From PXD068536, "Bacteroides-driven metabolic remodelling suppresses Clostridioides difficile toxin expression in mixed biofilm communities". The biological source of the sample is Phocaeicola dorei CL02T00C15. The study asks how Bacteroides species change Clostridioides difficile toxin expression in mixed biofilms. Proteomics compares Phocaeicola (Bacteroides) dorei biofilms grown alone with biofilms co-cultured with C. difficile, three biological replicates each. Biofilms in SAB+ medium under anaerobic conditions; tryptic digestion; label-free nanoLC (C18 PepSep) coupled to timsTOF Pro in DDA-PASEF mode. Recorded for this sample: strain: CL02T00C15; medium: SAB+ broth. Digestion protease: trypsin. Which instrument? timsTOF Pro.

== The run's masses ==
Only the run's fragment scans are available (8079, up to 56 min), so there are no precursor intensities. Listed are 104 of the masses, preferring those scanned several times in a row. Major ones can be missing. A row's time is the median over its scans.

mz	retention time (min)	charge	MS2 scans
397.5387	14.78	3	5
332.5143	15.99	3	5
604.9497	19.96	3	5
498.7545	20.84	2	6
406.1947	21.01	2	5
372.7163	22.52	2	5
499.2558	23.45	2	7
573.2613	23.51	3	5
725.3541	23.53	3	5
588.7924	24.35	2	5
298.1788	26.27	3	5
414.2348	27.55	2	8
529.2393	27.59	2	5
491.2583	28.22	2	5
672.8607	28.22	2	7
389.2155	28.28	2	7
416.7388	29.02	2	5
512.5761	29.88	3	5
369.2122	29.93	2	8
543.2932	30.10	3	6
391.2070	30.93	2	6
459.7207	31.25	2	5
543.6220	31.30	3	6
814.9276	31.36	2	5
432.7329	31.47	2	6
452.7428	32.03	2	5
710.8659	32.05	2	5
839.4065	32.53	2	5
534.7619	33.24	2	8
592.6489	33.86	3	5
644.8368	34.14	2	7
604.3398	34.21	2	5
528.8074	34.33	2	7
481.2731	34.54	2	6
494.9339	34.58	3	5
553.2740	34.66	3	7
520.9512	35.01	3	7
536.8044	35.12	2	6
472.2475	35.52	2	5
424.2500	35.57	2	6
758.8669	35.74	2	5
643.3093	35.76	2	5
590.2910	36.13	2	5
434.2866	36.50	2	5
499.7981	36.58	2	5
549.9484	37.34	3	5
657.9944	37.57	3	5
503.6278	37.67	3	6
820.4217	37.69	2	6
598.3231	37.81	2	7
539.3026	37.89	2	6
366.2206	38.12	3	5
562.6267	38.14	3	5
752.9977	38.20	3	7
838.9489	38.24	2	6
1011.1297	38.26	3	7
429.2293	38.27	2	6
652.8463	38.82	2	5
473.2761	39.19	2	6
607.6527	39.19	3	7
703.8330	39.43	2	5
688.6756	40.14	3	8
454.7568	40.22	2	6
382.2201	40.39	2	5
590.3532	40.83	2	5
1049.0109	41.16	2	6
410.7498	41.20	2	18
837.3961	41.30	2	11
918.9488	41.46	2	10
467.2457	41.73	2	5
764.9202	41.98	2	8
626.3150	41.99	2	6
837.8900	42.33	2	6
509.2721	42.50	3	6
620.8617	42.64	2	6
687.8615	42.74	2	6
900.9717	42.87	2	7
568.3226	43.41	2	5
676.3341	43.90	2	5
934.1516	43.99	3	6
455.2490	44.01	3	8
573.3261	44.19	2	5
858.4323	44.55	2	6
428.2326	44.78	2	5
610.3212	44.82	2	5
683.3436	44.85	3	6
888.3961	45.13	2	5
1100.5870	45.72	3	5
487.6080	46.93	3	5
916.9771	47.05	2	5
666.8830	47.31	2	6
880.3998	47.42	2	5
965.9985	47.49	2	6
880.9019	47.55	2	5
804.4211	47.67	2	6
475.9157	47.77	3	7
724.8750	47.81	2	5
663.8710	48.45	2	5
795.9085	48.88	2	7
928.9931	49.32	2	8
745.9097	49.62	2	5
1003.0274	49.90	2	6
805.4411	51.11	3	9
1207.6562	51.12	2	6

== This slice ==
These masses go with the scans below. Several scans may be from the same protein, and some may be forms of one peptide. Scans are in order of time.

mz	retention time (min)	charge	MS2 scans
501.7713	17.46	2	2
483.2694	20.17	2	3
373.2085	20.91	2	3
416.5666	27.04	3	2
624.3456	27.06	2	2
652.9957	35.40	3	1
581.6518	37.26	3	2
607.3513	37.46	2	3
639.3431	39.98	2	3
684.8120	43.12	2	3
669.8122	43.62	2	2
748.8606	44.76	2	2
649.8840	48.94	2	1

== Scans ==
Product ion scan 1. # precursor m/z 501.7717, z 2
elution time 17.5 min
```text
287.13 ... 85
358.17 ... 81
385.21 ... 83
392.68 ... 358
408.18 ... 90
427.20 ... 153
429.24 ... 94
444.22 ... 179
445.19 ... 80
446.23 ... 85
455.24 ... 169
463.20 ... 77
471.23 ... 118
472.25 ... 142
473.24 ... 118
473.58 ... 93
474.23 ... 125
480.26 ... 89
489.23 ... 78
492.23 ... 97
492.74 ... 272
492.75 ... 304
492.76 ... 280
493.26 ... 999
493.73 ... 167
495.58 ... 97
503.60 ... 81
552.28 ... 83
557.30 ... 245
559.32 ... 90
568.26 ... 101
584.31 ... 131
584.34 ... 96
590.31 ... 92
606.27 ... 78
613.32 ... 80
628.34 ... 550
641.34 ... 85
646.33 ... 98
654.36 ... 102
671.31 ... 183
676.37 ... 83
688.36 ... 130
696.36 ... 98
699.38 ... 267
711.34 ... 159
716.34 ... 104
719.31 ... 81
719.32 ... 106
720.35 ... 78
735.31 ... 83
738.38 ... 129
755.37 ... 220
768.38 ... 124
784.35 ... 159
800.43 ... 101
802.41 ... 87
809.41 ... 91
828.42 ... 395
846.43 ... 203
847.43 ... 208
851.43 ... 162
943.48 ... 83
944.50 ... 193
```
Leading candidate: RGTEIAAER
Posterior probability: 99%
Protein: Phosphoribosylaminoimidazole-succinocarboxamide synthase (purC, A0A5C6LIW6)
Annotation: y2-NH3 = 287.13 | y3-NH3 = 358.17 | int(EIAA) = 385.21 | b4-NH3 = 427.20 | b4 = 444.22 | y4 = 446.23 | precursor-H2O 2+ = 492.76 | precursor-NH3 2+ = 493.26 | b5 = 557.30 | y5 = 559.32 | b6 = 628.34 | y6 = 688.36 | b7 = 699.38 | b8 = 828.42 | y8 = 846.43

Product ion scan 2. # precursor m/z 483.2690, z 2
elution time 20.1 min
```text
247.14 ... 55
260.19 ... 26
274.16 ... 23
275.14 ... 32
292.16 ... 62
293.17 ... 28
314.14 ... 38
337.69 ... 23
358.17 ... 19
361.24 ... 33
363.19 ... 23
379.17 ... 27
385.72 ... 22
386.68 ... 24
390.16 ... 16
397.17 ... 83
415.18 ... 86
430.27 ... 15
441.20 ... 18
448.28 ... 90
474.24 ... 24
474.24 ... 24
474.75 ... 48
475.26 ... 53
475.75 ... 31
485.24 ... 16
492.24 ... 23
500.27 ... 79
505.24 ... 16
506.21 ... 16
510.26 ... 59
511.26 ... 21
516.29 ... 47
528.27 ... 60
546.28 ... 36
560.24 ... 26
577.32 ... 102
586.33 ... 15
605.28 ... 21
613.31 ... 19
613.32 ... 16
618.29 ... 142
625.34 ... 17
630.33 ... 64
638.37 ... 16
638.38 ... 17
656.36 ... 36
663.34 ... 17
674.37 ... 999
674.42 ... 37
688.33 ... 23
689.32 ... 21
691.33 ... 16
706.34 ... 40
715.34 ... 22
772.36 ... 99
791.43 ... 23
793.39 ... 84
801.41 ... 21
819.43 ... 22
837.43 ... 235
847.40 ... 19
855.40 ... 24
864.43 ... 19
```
Leading candidate: KYPESTLK
Posterior probability: 99%
Protein: Uncharacterized protein (CE91St7_28450, A0A076ILE5)
Annotation: y2 = 260.19 | b2-H2O = 274.16 | b2-NH3 = 275.14 | b2 = 292.16 | int(PES) = 314.14 | y6 2+ = 337.69 | y3 = 361.24 | int(YPE) = 390.16 | int(PEST) = 415.18 | y4-H2O = 430.27 | y4 = 448.28 | precursor-NH3 2+ = 474.75 | precursor-NH3 2+ iso1 = 475.26 | int(PESTL) = 528.27 | y5 = 577.32 | b5 = 605.28 | y6-H2O = 656.36 | y6 = 674.37 | b6-H2O = 688.33 | b6-NH3 = 689.32 | b6 = 706.34 | a7 = 791.43 | b7-H2O = 801.41 | b7 = 819.43 | y7 = 837.43

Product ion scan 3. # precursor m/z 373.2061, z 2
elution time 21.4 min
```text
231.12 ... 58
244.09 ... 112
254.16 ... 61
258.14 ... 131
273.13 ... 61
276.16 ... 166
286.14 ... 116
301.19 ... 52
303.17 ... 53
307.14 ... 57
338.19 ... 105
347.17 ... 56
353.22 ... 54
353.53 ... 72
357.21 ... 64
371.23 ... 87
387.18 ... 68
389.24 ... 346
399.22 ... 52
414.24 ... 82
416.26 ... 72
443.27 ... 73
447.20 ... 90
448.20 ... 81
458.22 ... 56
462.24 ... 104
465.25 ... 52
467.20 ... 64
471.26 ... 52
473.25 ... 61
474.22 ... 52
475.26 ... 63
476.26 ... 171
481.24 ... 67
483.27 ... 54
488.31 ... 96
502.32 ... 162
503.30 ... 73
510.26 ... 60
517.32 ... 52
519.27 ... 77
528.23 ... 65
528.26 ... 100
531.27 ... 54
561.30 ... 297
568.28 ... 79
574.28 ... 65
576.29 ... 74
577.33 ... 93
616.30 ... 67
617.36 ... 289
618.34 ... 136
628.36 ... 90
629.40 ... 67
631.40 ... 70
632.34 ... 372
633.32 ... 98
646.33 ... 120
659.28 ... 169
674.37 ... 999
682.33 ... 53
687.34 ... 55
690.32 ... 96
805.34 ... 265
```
Leading candidate: AGDIIEK
Posterior probability: 95%
Protein: Tricorn protease homolog (E1J06_19790, A0AAX2QXU8)
Annotation: b3 = 244.09 | y2-H2O = 258.14 | y2 = 276.16 | int(GDI) = 286.14 | y3-H2O = 371.23 | y3 = 389.24 | y4 = 502.32 | y5 = 617.36 | y6 = 674.37

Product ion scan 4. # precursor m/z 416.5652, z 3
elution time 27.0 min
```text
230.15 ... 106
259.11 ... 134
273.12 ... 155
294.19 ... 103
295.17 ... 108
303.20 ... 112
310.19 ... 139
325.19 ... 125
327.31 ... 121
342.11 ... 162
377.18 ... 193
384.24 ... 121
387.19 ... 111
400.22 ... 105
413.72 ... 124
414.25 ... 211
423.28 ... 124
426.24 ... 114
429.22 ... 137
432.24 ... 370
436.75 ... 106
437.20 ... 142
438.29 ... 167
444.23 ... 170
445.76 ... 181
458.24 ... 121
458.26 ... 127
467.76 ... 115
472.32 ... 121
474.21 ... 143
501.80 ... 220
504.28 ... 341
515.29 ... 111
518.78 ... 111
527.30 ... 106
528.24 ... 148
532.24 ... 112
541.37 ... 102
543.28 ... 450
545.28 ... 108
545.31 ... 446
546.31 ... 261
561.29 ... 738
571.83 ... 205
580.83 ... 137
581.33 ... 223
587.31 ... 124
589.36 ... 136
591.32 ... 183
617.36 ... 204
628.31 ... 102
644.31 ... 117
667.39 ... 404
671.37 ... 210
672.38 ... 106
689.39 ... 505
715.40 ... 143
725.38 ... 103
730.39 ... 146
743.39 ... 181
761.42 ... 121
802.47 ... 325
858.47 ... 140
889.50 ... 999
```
Leading candidate: SASLSLKEEGVK
Posterior probability: 99%
Protein: Uncharacterized protein (CE91St7_28450, A0A076ILE5)
Annotation: y3 = 303.20 | int(KEE) = 387.19 | b8-NH3 2+ = 400.22 | y4 = 432.24 | int(SLKE) = 458.26 | y9 2+ = 501.80 | y5-H2O = 543.28 | y10 2+ = 545.31 | y5 = 561.29 | y11-H2O 2+ = 571.83 | y11 2+ = 580.83 | y6-H2O = 671.37 | y6 = 689.39 | y7 = 802.47 | y8 = 889.50

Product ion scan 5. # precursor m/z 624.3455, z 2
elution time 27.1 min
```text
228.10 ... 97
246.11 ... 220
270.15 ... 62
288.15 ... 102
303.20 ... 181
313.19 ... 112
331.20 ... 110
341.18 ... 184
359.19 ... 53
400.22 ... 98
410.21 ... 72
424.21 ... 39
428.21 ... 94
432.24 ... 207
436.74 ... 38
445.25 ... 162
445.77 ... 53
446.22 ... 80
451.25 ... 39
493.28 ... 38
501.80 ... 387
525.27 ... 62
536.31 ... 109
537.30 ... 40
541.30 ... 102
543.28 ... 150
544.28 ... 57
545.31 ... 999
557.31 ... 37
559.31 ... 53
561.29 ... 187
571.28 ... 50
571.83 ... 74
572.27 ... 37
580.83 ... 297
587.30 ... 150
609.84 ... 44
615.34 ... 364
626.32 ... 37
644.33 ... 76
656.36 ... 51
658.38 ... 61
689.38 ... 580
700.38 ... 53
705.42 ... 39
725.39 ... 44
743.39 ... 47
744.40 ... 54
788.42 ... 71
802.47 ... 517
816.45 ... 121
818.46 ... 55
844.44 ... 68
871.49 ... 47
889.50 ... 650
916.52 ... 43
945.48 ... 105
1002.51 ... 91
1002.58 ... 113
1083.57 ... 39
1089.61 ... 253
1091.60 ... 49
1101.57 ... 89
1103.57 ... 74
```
The same neutral mass as scan 4, at another charge and at about the same time. The peaks in common include scan 4's y4, y5, y6, y7, y8, y9 2+, y10 2+ and y11 2+.
Leading candidate: SASLSLKEEGVK
Posterior probability: 99%
Protein: Uncharacterized protein (CE91St7_28450, A0A076ILE5)
Annotation: b3-H2O = 228.10 | b3 = 246.11 | int(SLS-H2O) = 270.15 | int(SLS) = 288.15 | y3 = 303.20 | a4 = 331.20 | b4-H2O = 341.18 | b4 = 359.19 | b8-NH3 2+ = 400.22 | b5-H2O = 428.21 | y4 = 432.24 | y8-NH3 2+ = 436.74 | y8 2+ = 445.25 | b5 = 446.22 | y9-NH3 2+ = 493.28 | y9 2+ = 501.80 | y10-H2O 2+ = 536.31 | b6-H2O = 541.30 | y5-H2O = 543.28 | y10 2+ = 545.31 | b6 = 559.31 | y5 = 561.29 | y11-H2O 2+ = 571.83 | y11 2+ = 580.83 | precursor-H2O 2+ = 615.34 | y6 = 689.38 | y7 = 802.47 | b8 = 816.45 | y8-H2O = 871.49 | y8 = 889.50 | b9 = 945.48 | b10 = 1002.51 | y9 = 1002.58 | b11-H2O = 1083.57 | y10 = 1089.61 | b11 = 1101.57

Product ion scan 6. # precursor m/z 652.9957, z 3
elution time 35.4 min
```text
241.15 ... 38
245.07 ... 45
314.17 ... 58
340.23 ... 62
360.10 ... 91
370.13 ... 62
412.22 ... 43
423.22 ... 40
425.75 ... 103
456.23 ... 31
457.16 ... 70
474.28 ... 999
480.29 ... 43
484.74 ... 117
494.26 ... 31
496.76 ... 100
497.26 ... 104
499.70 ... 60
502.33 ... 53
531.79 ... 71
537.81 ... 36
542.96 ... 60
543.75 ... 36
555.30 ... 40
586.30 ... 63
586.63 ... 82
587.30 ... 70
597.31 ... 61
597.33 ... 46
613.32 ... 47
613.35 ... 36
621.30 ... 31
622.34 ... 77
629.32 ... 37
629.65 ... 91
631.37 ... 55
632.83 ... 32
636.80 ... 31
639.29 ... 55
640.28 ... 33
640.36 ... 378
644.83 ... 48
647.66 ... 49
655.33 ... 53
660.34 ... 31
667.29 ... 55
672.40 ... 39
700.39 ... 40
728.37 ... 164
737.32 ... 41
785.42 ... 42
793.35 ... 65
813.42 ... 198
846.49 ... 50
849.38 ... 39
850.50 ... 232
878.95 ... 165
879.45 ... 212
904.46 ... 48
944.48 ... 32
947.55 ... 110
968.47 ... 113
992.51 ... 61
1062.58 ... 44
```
Leading candidate: AEMGLHDEDISKEEILK
Posterior probability: 99%
Protein: Phosphoribosylaminoimidazole-succinocarboxamide synthase (purC, A0A5C6LIW6)
Annotation: y8 2+ = 480.29 | b9 2+ = 499.70 | y4 = 502.33 | y9 2+ = 537.81 | y15 3+ = 586.30 | y15 3+ iso1 = 586.63 | y5-H2O = 613.35 | y5 = 631.37 | b6 = 639.29 | y12 2+ = 728.37 | y14 2+ = 813.42 | y7 = 846.49 | b15 2+ = 849.38 | y15 2+ = 878.95 | y15 2+ iso1 = 879.45

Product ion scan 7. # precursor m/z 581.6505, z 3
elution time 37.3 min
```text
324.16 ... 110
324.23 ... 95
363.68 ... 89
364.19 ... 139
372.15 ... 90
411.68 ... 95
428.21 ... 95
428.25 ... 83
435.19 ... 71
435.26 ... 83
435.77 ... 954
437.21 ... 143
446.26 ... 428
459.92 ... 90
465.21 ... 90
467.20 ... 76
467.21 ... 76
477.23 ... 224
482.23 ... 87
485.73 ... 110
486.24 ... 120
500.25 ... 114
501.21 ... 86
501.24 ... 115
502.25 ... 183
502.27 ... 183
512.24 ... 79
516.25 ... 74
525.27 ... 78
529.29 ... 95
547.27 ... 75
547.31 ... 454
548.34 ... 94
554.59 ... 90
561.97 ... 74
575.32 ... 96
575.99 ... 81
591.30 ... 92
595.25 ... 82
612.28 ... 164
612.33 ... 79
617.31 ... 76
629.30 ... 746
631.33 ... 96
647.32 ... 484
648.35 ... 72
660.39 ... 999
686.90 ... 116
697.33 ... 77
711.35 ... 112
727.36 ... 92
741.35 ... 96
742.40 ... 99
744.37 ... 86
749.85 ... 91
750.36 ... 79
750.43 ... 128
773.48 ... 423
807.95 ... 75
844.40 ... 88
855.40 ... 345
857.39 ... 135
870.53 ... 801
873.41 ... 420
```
Leading candidate: ENQKFPEPIITPTTK
Posterior probability: 99%
Protein: Phosphoribosylaminoimidazole-succinocarboxamide synthase (purC, A0A5C6LIW6)
Annotation: b5 2+ = 324.16 | int(PII) = 324.23 | b6-H2O 2+ = 363.68 | b3 = 372.15 | b7-H2O 2+ = 428.21 | y4-H2O = 428.25 | y8 2+ = 435.77 | b7 2+ = 437.21 | y4 = 446.26 | b4-H2O = 482.23 | b8 2+ = 485.73 | b8 2+ iso1 = 486.24 | b4 = 500.25 | int(KFPE) = 502.27 | y5-H2O = 529.29 | y5 = 547.31 | b5-H2O = 629.30 | b5 = 647.32 | y6 = 660.39 | b6 = 744.37 | y13 2+ = 750.43 | y7 = 773.48 | b7-H2O = 855.40 | y8 = 870.53 | b7 = 873.41

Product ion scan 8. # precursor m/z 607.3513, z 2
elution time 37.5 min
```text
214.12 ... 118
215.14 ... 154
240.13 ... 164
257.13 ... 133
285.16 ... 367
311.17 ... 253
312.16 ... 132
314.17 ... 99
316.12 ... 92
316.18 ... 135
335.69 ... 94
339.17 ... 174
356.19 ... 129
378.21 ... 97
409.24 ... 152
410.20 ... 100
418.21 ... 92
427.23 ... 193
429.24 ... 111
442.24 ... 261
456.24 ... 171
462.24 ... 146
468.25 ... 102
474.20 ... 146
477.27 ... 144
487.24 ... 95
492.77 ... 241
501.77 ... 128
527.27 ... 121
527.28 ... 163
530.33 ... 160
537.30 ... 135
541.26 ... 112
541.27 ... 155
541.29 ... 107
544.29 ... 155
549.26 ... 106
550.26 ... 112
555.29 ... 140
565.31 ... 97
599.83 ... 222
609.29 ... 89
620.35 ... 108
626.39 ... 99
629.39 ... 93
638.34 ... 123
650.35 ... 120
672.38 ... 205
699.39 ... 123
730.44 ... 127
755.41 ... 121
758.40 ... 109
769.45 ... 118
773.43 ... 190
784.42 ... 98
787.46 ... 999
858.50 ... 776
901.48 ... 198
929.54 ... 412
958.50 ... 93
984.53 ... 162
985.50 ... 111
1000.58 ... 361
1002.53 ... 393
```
Leading candidate: VNAAAGTVELIR
Posterior probability: 98%
Protein: adenosylhomocysteine nucleosidase (DWW04_09715, A0A0K2HGX9)
Annotation: b2 = 214.12 | b3 = 285.16 | b4-NH3 = 339.17 | b4 = 356.19 | b5-NH3 = 410.20 | b5 = 427.23 | y4 = 530.33 | y5 = 629.39 | y6 = 730.44 | y7-H2O = 769.45 | y7 = 787.46 | y8 = 858.50 | y9 = 929.54 | y10 = 1000.58

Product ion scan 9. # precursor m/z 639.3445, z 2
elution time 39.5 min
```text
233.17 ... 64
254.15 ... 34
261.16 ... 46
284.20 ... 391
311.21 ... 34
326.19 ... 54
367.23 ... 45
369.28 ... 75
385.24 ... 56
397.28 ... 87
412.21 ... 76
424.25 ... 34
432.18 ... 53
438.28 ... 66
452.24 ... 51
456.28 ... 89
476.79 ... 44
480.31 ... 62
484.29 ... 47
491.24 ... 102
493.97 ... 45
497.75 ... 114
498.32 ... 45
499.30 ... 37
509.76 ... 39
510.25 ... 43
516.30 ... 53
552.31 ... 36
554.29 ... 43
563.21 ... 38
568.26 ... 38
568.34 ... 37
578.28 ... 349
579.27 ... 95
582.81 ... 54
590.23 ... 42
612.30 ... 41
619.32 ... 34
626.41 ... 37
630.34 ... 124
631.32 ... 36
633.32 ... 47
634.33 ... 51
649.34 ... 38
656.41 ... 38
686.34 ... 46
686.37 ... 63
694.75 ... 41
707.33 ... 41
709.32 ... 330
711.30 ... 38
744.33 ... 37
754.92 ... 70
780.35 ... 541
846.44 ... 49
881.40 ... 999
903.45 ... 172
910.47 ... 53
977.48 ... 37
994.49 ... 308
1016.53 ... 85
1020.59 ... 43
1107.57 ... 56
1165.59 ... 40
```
Leading candidate: IGIITAMSSEQK
Posterior probability: 99%
Protein: adenosylhomocysteine nucleosidase (DWW04_09715, A0A0K2HGX9)
Annotation: b3 = 284.20 | b4 = 397.28 | b5-H2O = 480.31 | y4 = 491.24 | y9 2+ = 497.75 | y10 2+ = 554.29 | y5 = 578.28 | y11 2+ = 582.81 | precursor-H2O 2+ = 630.34 | y6 = 709.32 | y7 = 780.35 | y8 = 881.40 | y9 = 994.49 | y10 = 1107.57

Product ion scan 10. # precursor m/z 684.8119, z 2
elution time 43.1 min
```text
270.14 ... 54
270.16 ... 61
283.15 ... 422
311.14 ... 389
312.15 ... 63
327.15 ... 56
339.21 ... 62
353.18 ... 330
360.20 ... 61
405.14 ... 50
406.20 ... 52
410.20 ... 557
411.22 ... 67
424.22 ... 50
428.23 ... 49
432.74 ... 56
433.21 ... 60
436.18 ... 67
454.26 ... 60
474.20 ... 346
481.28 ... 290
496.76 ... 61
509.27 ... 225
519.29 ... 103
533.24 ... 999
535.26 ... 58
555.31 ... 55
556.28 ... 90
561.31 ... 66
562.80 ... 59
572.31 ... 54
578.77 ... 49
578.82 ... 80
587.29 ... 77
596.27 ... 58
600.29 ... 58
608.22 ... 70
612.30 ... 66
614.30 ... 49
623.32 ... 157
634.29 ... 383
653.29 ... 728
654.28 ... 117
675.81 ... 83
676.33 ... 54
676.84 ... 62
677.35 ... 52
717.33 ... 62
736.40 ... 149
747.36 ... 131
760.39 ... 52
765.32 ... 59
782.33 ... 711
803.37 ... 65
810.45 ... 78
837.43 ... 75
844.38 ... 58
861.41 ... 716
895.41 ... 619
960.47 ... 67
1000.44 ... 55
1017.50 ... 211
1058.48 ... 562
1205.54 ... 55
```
Leading candidate: YFYLEGYEER
Posterior probability: 99%
Protein: Phosphoribosylaminoimidazole-succinocarboxamide synthase (purC, A0A5C6LIW6)
Annotation: a2 = 283.15 | b2 = 311.14 | y5 2+ = 327.15 | int(FYL) = 424.22 | y3 = 433.21 | b3 = 474.20 | b4 = 587.29 | y4 = 596.27 | y5 = 653.29 | precursor-H2O 2+ = 675.81 | y6-NH3 = 765.32 | y6 = 782.33 | y7 = 895.41 | y8 = 1058.48 | y9 = 1205.54

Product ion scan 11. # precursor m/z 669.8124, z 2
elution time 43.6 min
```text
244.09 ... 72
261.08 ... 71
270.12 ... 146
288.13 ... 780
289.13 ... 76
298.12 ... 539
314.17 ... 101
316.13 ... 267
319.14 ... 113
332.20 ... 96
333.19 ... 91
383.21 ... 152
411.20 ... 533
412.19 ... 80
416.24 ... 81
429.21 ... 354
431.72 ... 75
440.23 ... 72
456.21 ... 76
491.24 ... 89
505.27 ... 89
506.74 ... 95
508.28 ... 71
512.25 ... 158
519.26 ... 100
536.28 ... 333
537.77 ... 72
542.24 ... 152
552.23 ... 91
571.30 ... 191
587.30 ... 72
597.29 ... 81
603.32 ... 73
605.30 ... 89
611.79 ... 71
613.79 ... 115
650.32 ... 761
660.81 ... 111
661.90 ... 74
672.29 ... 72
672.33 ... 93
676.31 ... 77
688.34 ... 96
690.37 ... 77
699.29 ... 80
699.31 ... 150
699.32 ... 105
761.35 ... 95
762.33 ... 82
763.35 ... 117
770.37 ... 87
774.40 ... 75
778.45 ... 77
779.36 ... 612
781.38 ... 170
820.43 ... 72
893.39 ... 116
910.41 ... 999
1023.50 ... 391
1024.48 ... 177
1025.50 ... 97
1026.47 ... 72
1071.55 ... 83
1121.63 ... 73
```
Leading candidate: EWLMENGFQGK
Posterior probability: 99%
Protein: Phosphoribosylaminoimidazole-succinocarboxamide synthase (purC, A0A5C6LIW6)
Annotation: int(EN) = 244.09 | a2 = 288.13 | b2-H2O = 298.12 | b2 = 316.13 | int(NGF) = 319.14 | y3 = 332.20 | b3-H2O = 411.20 | b3 = 429.21 | y9 2+ = 512.25 | y5-NH3 = 519.26 | y5 = 536.28 | b4-H2O = 542.24 | y10 2+ = 605.30 | y6 = 650.32 | precursor-H2O 2+ = 660.81 | y7-H2O = 761.35 | y7-NH3 = 762.33 | y7 = 779.36 | y8-NH3 = 893.39 | y8 = 910.41 | y9 = 1023.50

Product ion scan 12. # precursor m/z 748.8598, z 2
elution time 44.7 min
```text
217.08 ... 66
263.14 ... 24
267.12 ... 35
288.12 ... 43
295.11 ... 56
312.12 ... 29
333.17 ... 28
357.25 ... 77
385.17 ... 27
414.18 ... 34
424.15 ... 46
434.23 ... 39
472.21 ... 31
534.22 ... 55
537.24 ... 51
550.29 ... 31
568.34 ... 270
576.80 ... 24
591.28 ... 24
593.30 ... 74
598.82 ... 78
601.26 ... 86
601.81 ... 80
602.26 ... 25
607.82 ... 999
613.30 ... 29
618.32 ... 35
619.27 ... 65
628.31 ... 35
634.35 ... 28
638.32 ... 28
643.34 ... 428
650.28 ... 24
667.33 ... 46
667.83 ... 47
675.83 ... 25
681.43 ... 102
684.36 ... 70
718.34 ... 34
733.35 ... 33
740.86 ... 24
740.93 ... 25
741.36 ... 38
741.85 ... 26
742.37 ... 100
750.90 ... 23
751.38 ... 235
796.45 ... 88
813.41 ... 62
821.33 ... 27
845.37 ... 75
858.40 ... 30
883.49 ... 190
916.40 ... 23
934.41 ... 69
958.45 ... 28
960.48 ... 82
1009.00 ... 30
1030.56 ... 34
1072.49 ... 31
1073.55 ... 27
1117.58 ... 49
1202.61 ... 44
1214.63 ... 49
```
Leading candidate: YMELFEHITGEK
Posterior probability: 90%
Protein: Phosphoribosylaminoimidazole-succinocarboxamide synthase (purC, A0A5C6LIW6)
Annotation: a2 = 267.12 | b2 = 295.11 | b3 = 424.15 | y4 = 434.23 | b4 = 537.24 | y10-NH3 2+ = 593.30 | y10 2+ = 601.81 | y11 2+ = 667.33 | y11 2+ iso1 = 667.83 | y6 = 684.36 | y7 = 813.41 | y8 = 960.48 | y9 = 1073.55 | y10 = 1202.61

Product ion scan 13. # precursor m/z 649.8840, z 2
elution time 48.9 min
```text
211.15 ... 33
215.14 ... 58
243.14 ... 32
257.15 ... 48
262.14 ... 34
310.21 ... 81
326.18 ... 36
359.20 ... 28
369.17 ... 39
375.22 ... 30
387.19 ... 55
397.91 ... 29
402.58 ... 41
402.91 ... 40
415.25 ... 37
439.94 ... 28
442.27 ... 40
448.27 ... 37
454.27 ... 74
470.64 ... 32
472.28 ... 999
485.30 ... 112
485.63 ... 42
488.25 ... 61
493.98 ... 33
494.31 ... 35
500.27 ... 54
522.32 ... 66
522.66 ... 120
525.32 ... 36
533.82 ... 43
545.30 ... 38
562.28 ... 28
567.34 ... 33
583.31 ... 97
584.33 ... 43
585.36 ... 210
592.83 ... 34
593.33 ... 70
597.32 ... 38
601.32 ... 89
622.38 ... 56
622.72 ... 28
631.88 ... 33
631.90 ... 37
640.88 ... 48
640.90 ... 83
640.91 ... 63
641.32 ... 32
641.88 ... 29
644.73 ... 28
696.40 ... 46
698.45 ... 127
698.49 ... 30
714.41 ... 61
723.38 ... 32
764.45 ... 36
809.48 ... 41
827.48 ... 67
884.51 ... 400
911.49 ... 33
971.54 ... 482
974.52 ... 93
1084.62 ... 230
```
Leading candidate: LTLSGELLPLDK
Posterior probability: 50%
Other contenders: LTLSGEILPLDK [50%]
Protein: DUF4251 domain-containing protein (CE91St7_29050, A0A076J704)
Annotation (first sequence): b2 = 215.14 | y2 = 262.14 | b3-H2O = 310.21 | y3 = 375.22 | b4 = 415.25 | b5-H2O = 454.27 | b5 = 472.28 | y10-H2O 2+ = 533.82 | y5-H2O = 567.34 | b6-H2O = 583.31 | y11-H2O 2+ = 584.33 | y5 = 585.36 | y11 2+ = 593.33 | b6 = 601.32 | precursor-H2O 2+ = 640.88 | b7-H2O = 696.40 | y6 = 698.45 | b7 = 714.41 | b8-H2O = 809.48 | b8 = 827.48 | y8 = 884.51 | y9 = 971.54 | y10 = 1084.62

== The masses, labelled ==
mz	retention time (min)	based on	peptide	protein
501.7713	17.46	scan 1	RGTEIAAER	purC
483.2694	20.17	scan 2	KYPESTLK	Uncharacterized protein (A0A076ILE5)
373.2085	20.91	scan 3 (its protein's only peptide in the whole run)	AGDIIEK	Tricorn protease homolog (A0AAX2QXU8) (rests on one peptide)
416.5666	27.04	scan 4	SASLSLKEEGVK	Uncharacterized protein (A0A076ILE5)
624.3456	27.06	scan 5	SASLSLKEEGVK	Uncharacterized protein (A0A076ILE5)
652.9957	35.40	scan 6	AEMGLHDEDISKEEILK	purC
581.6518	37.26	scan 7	ENQKFPEPIITPTTK	purC
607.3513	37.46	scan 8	VNAAAGTVELIR	adenosylhomocysteine nucleosidase (A0A0K2HGX9)
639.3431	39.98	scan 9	IGIITAMSSEQK	adenosylhomocysteine nucleosidase (A0A0K2HGX9)
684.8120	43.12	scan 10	YFYLEGYEER	purC
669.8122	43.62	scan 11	EWLMENGFQGK	purC
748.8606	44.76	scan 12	YMELFEHITGEK	purC
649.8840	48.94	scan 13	LTLSGELLPLDK (I or L uncertain)	DUF4251 domain-containing protein (A0A076J704)

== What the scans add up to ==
- Scans 1, 6, 7, 10, 11 and 12: 6 peptides of Phosphoribosylaminoimidazole-succinocarboxamide synthase (purC, A0A5C6LIW6). These scans cover residues 132-163, 185-193, 225-234, 251-261 and 281-292 of its 314 residues.
- Scans 2, 4 and 5: 2 peptides of Uncharacterized protein (CE91St7_28450, A0A076ILE5). These scans cover residues 56-75 of its 107 residues.
- Scans 8 and 9: 2 peptides of adenosylhomocysteine nucleosidase (DWW04_09715, A0A0K2HGX9). These scans cover residues 3-14 and 53-64 of its 231 residues.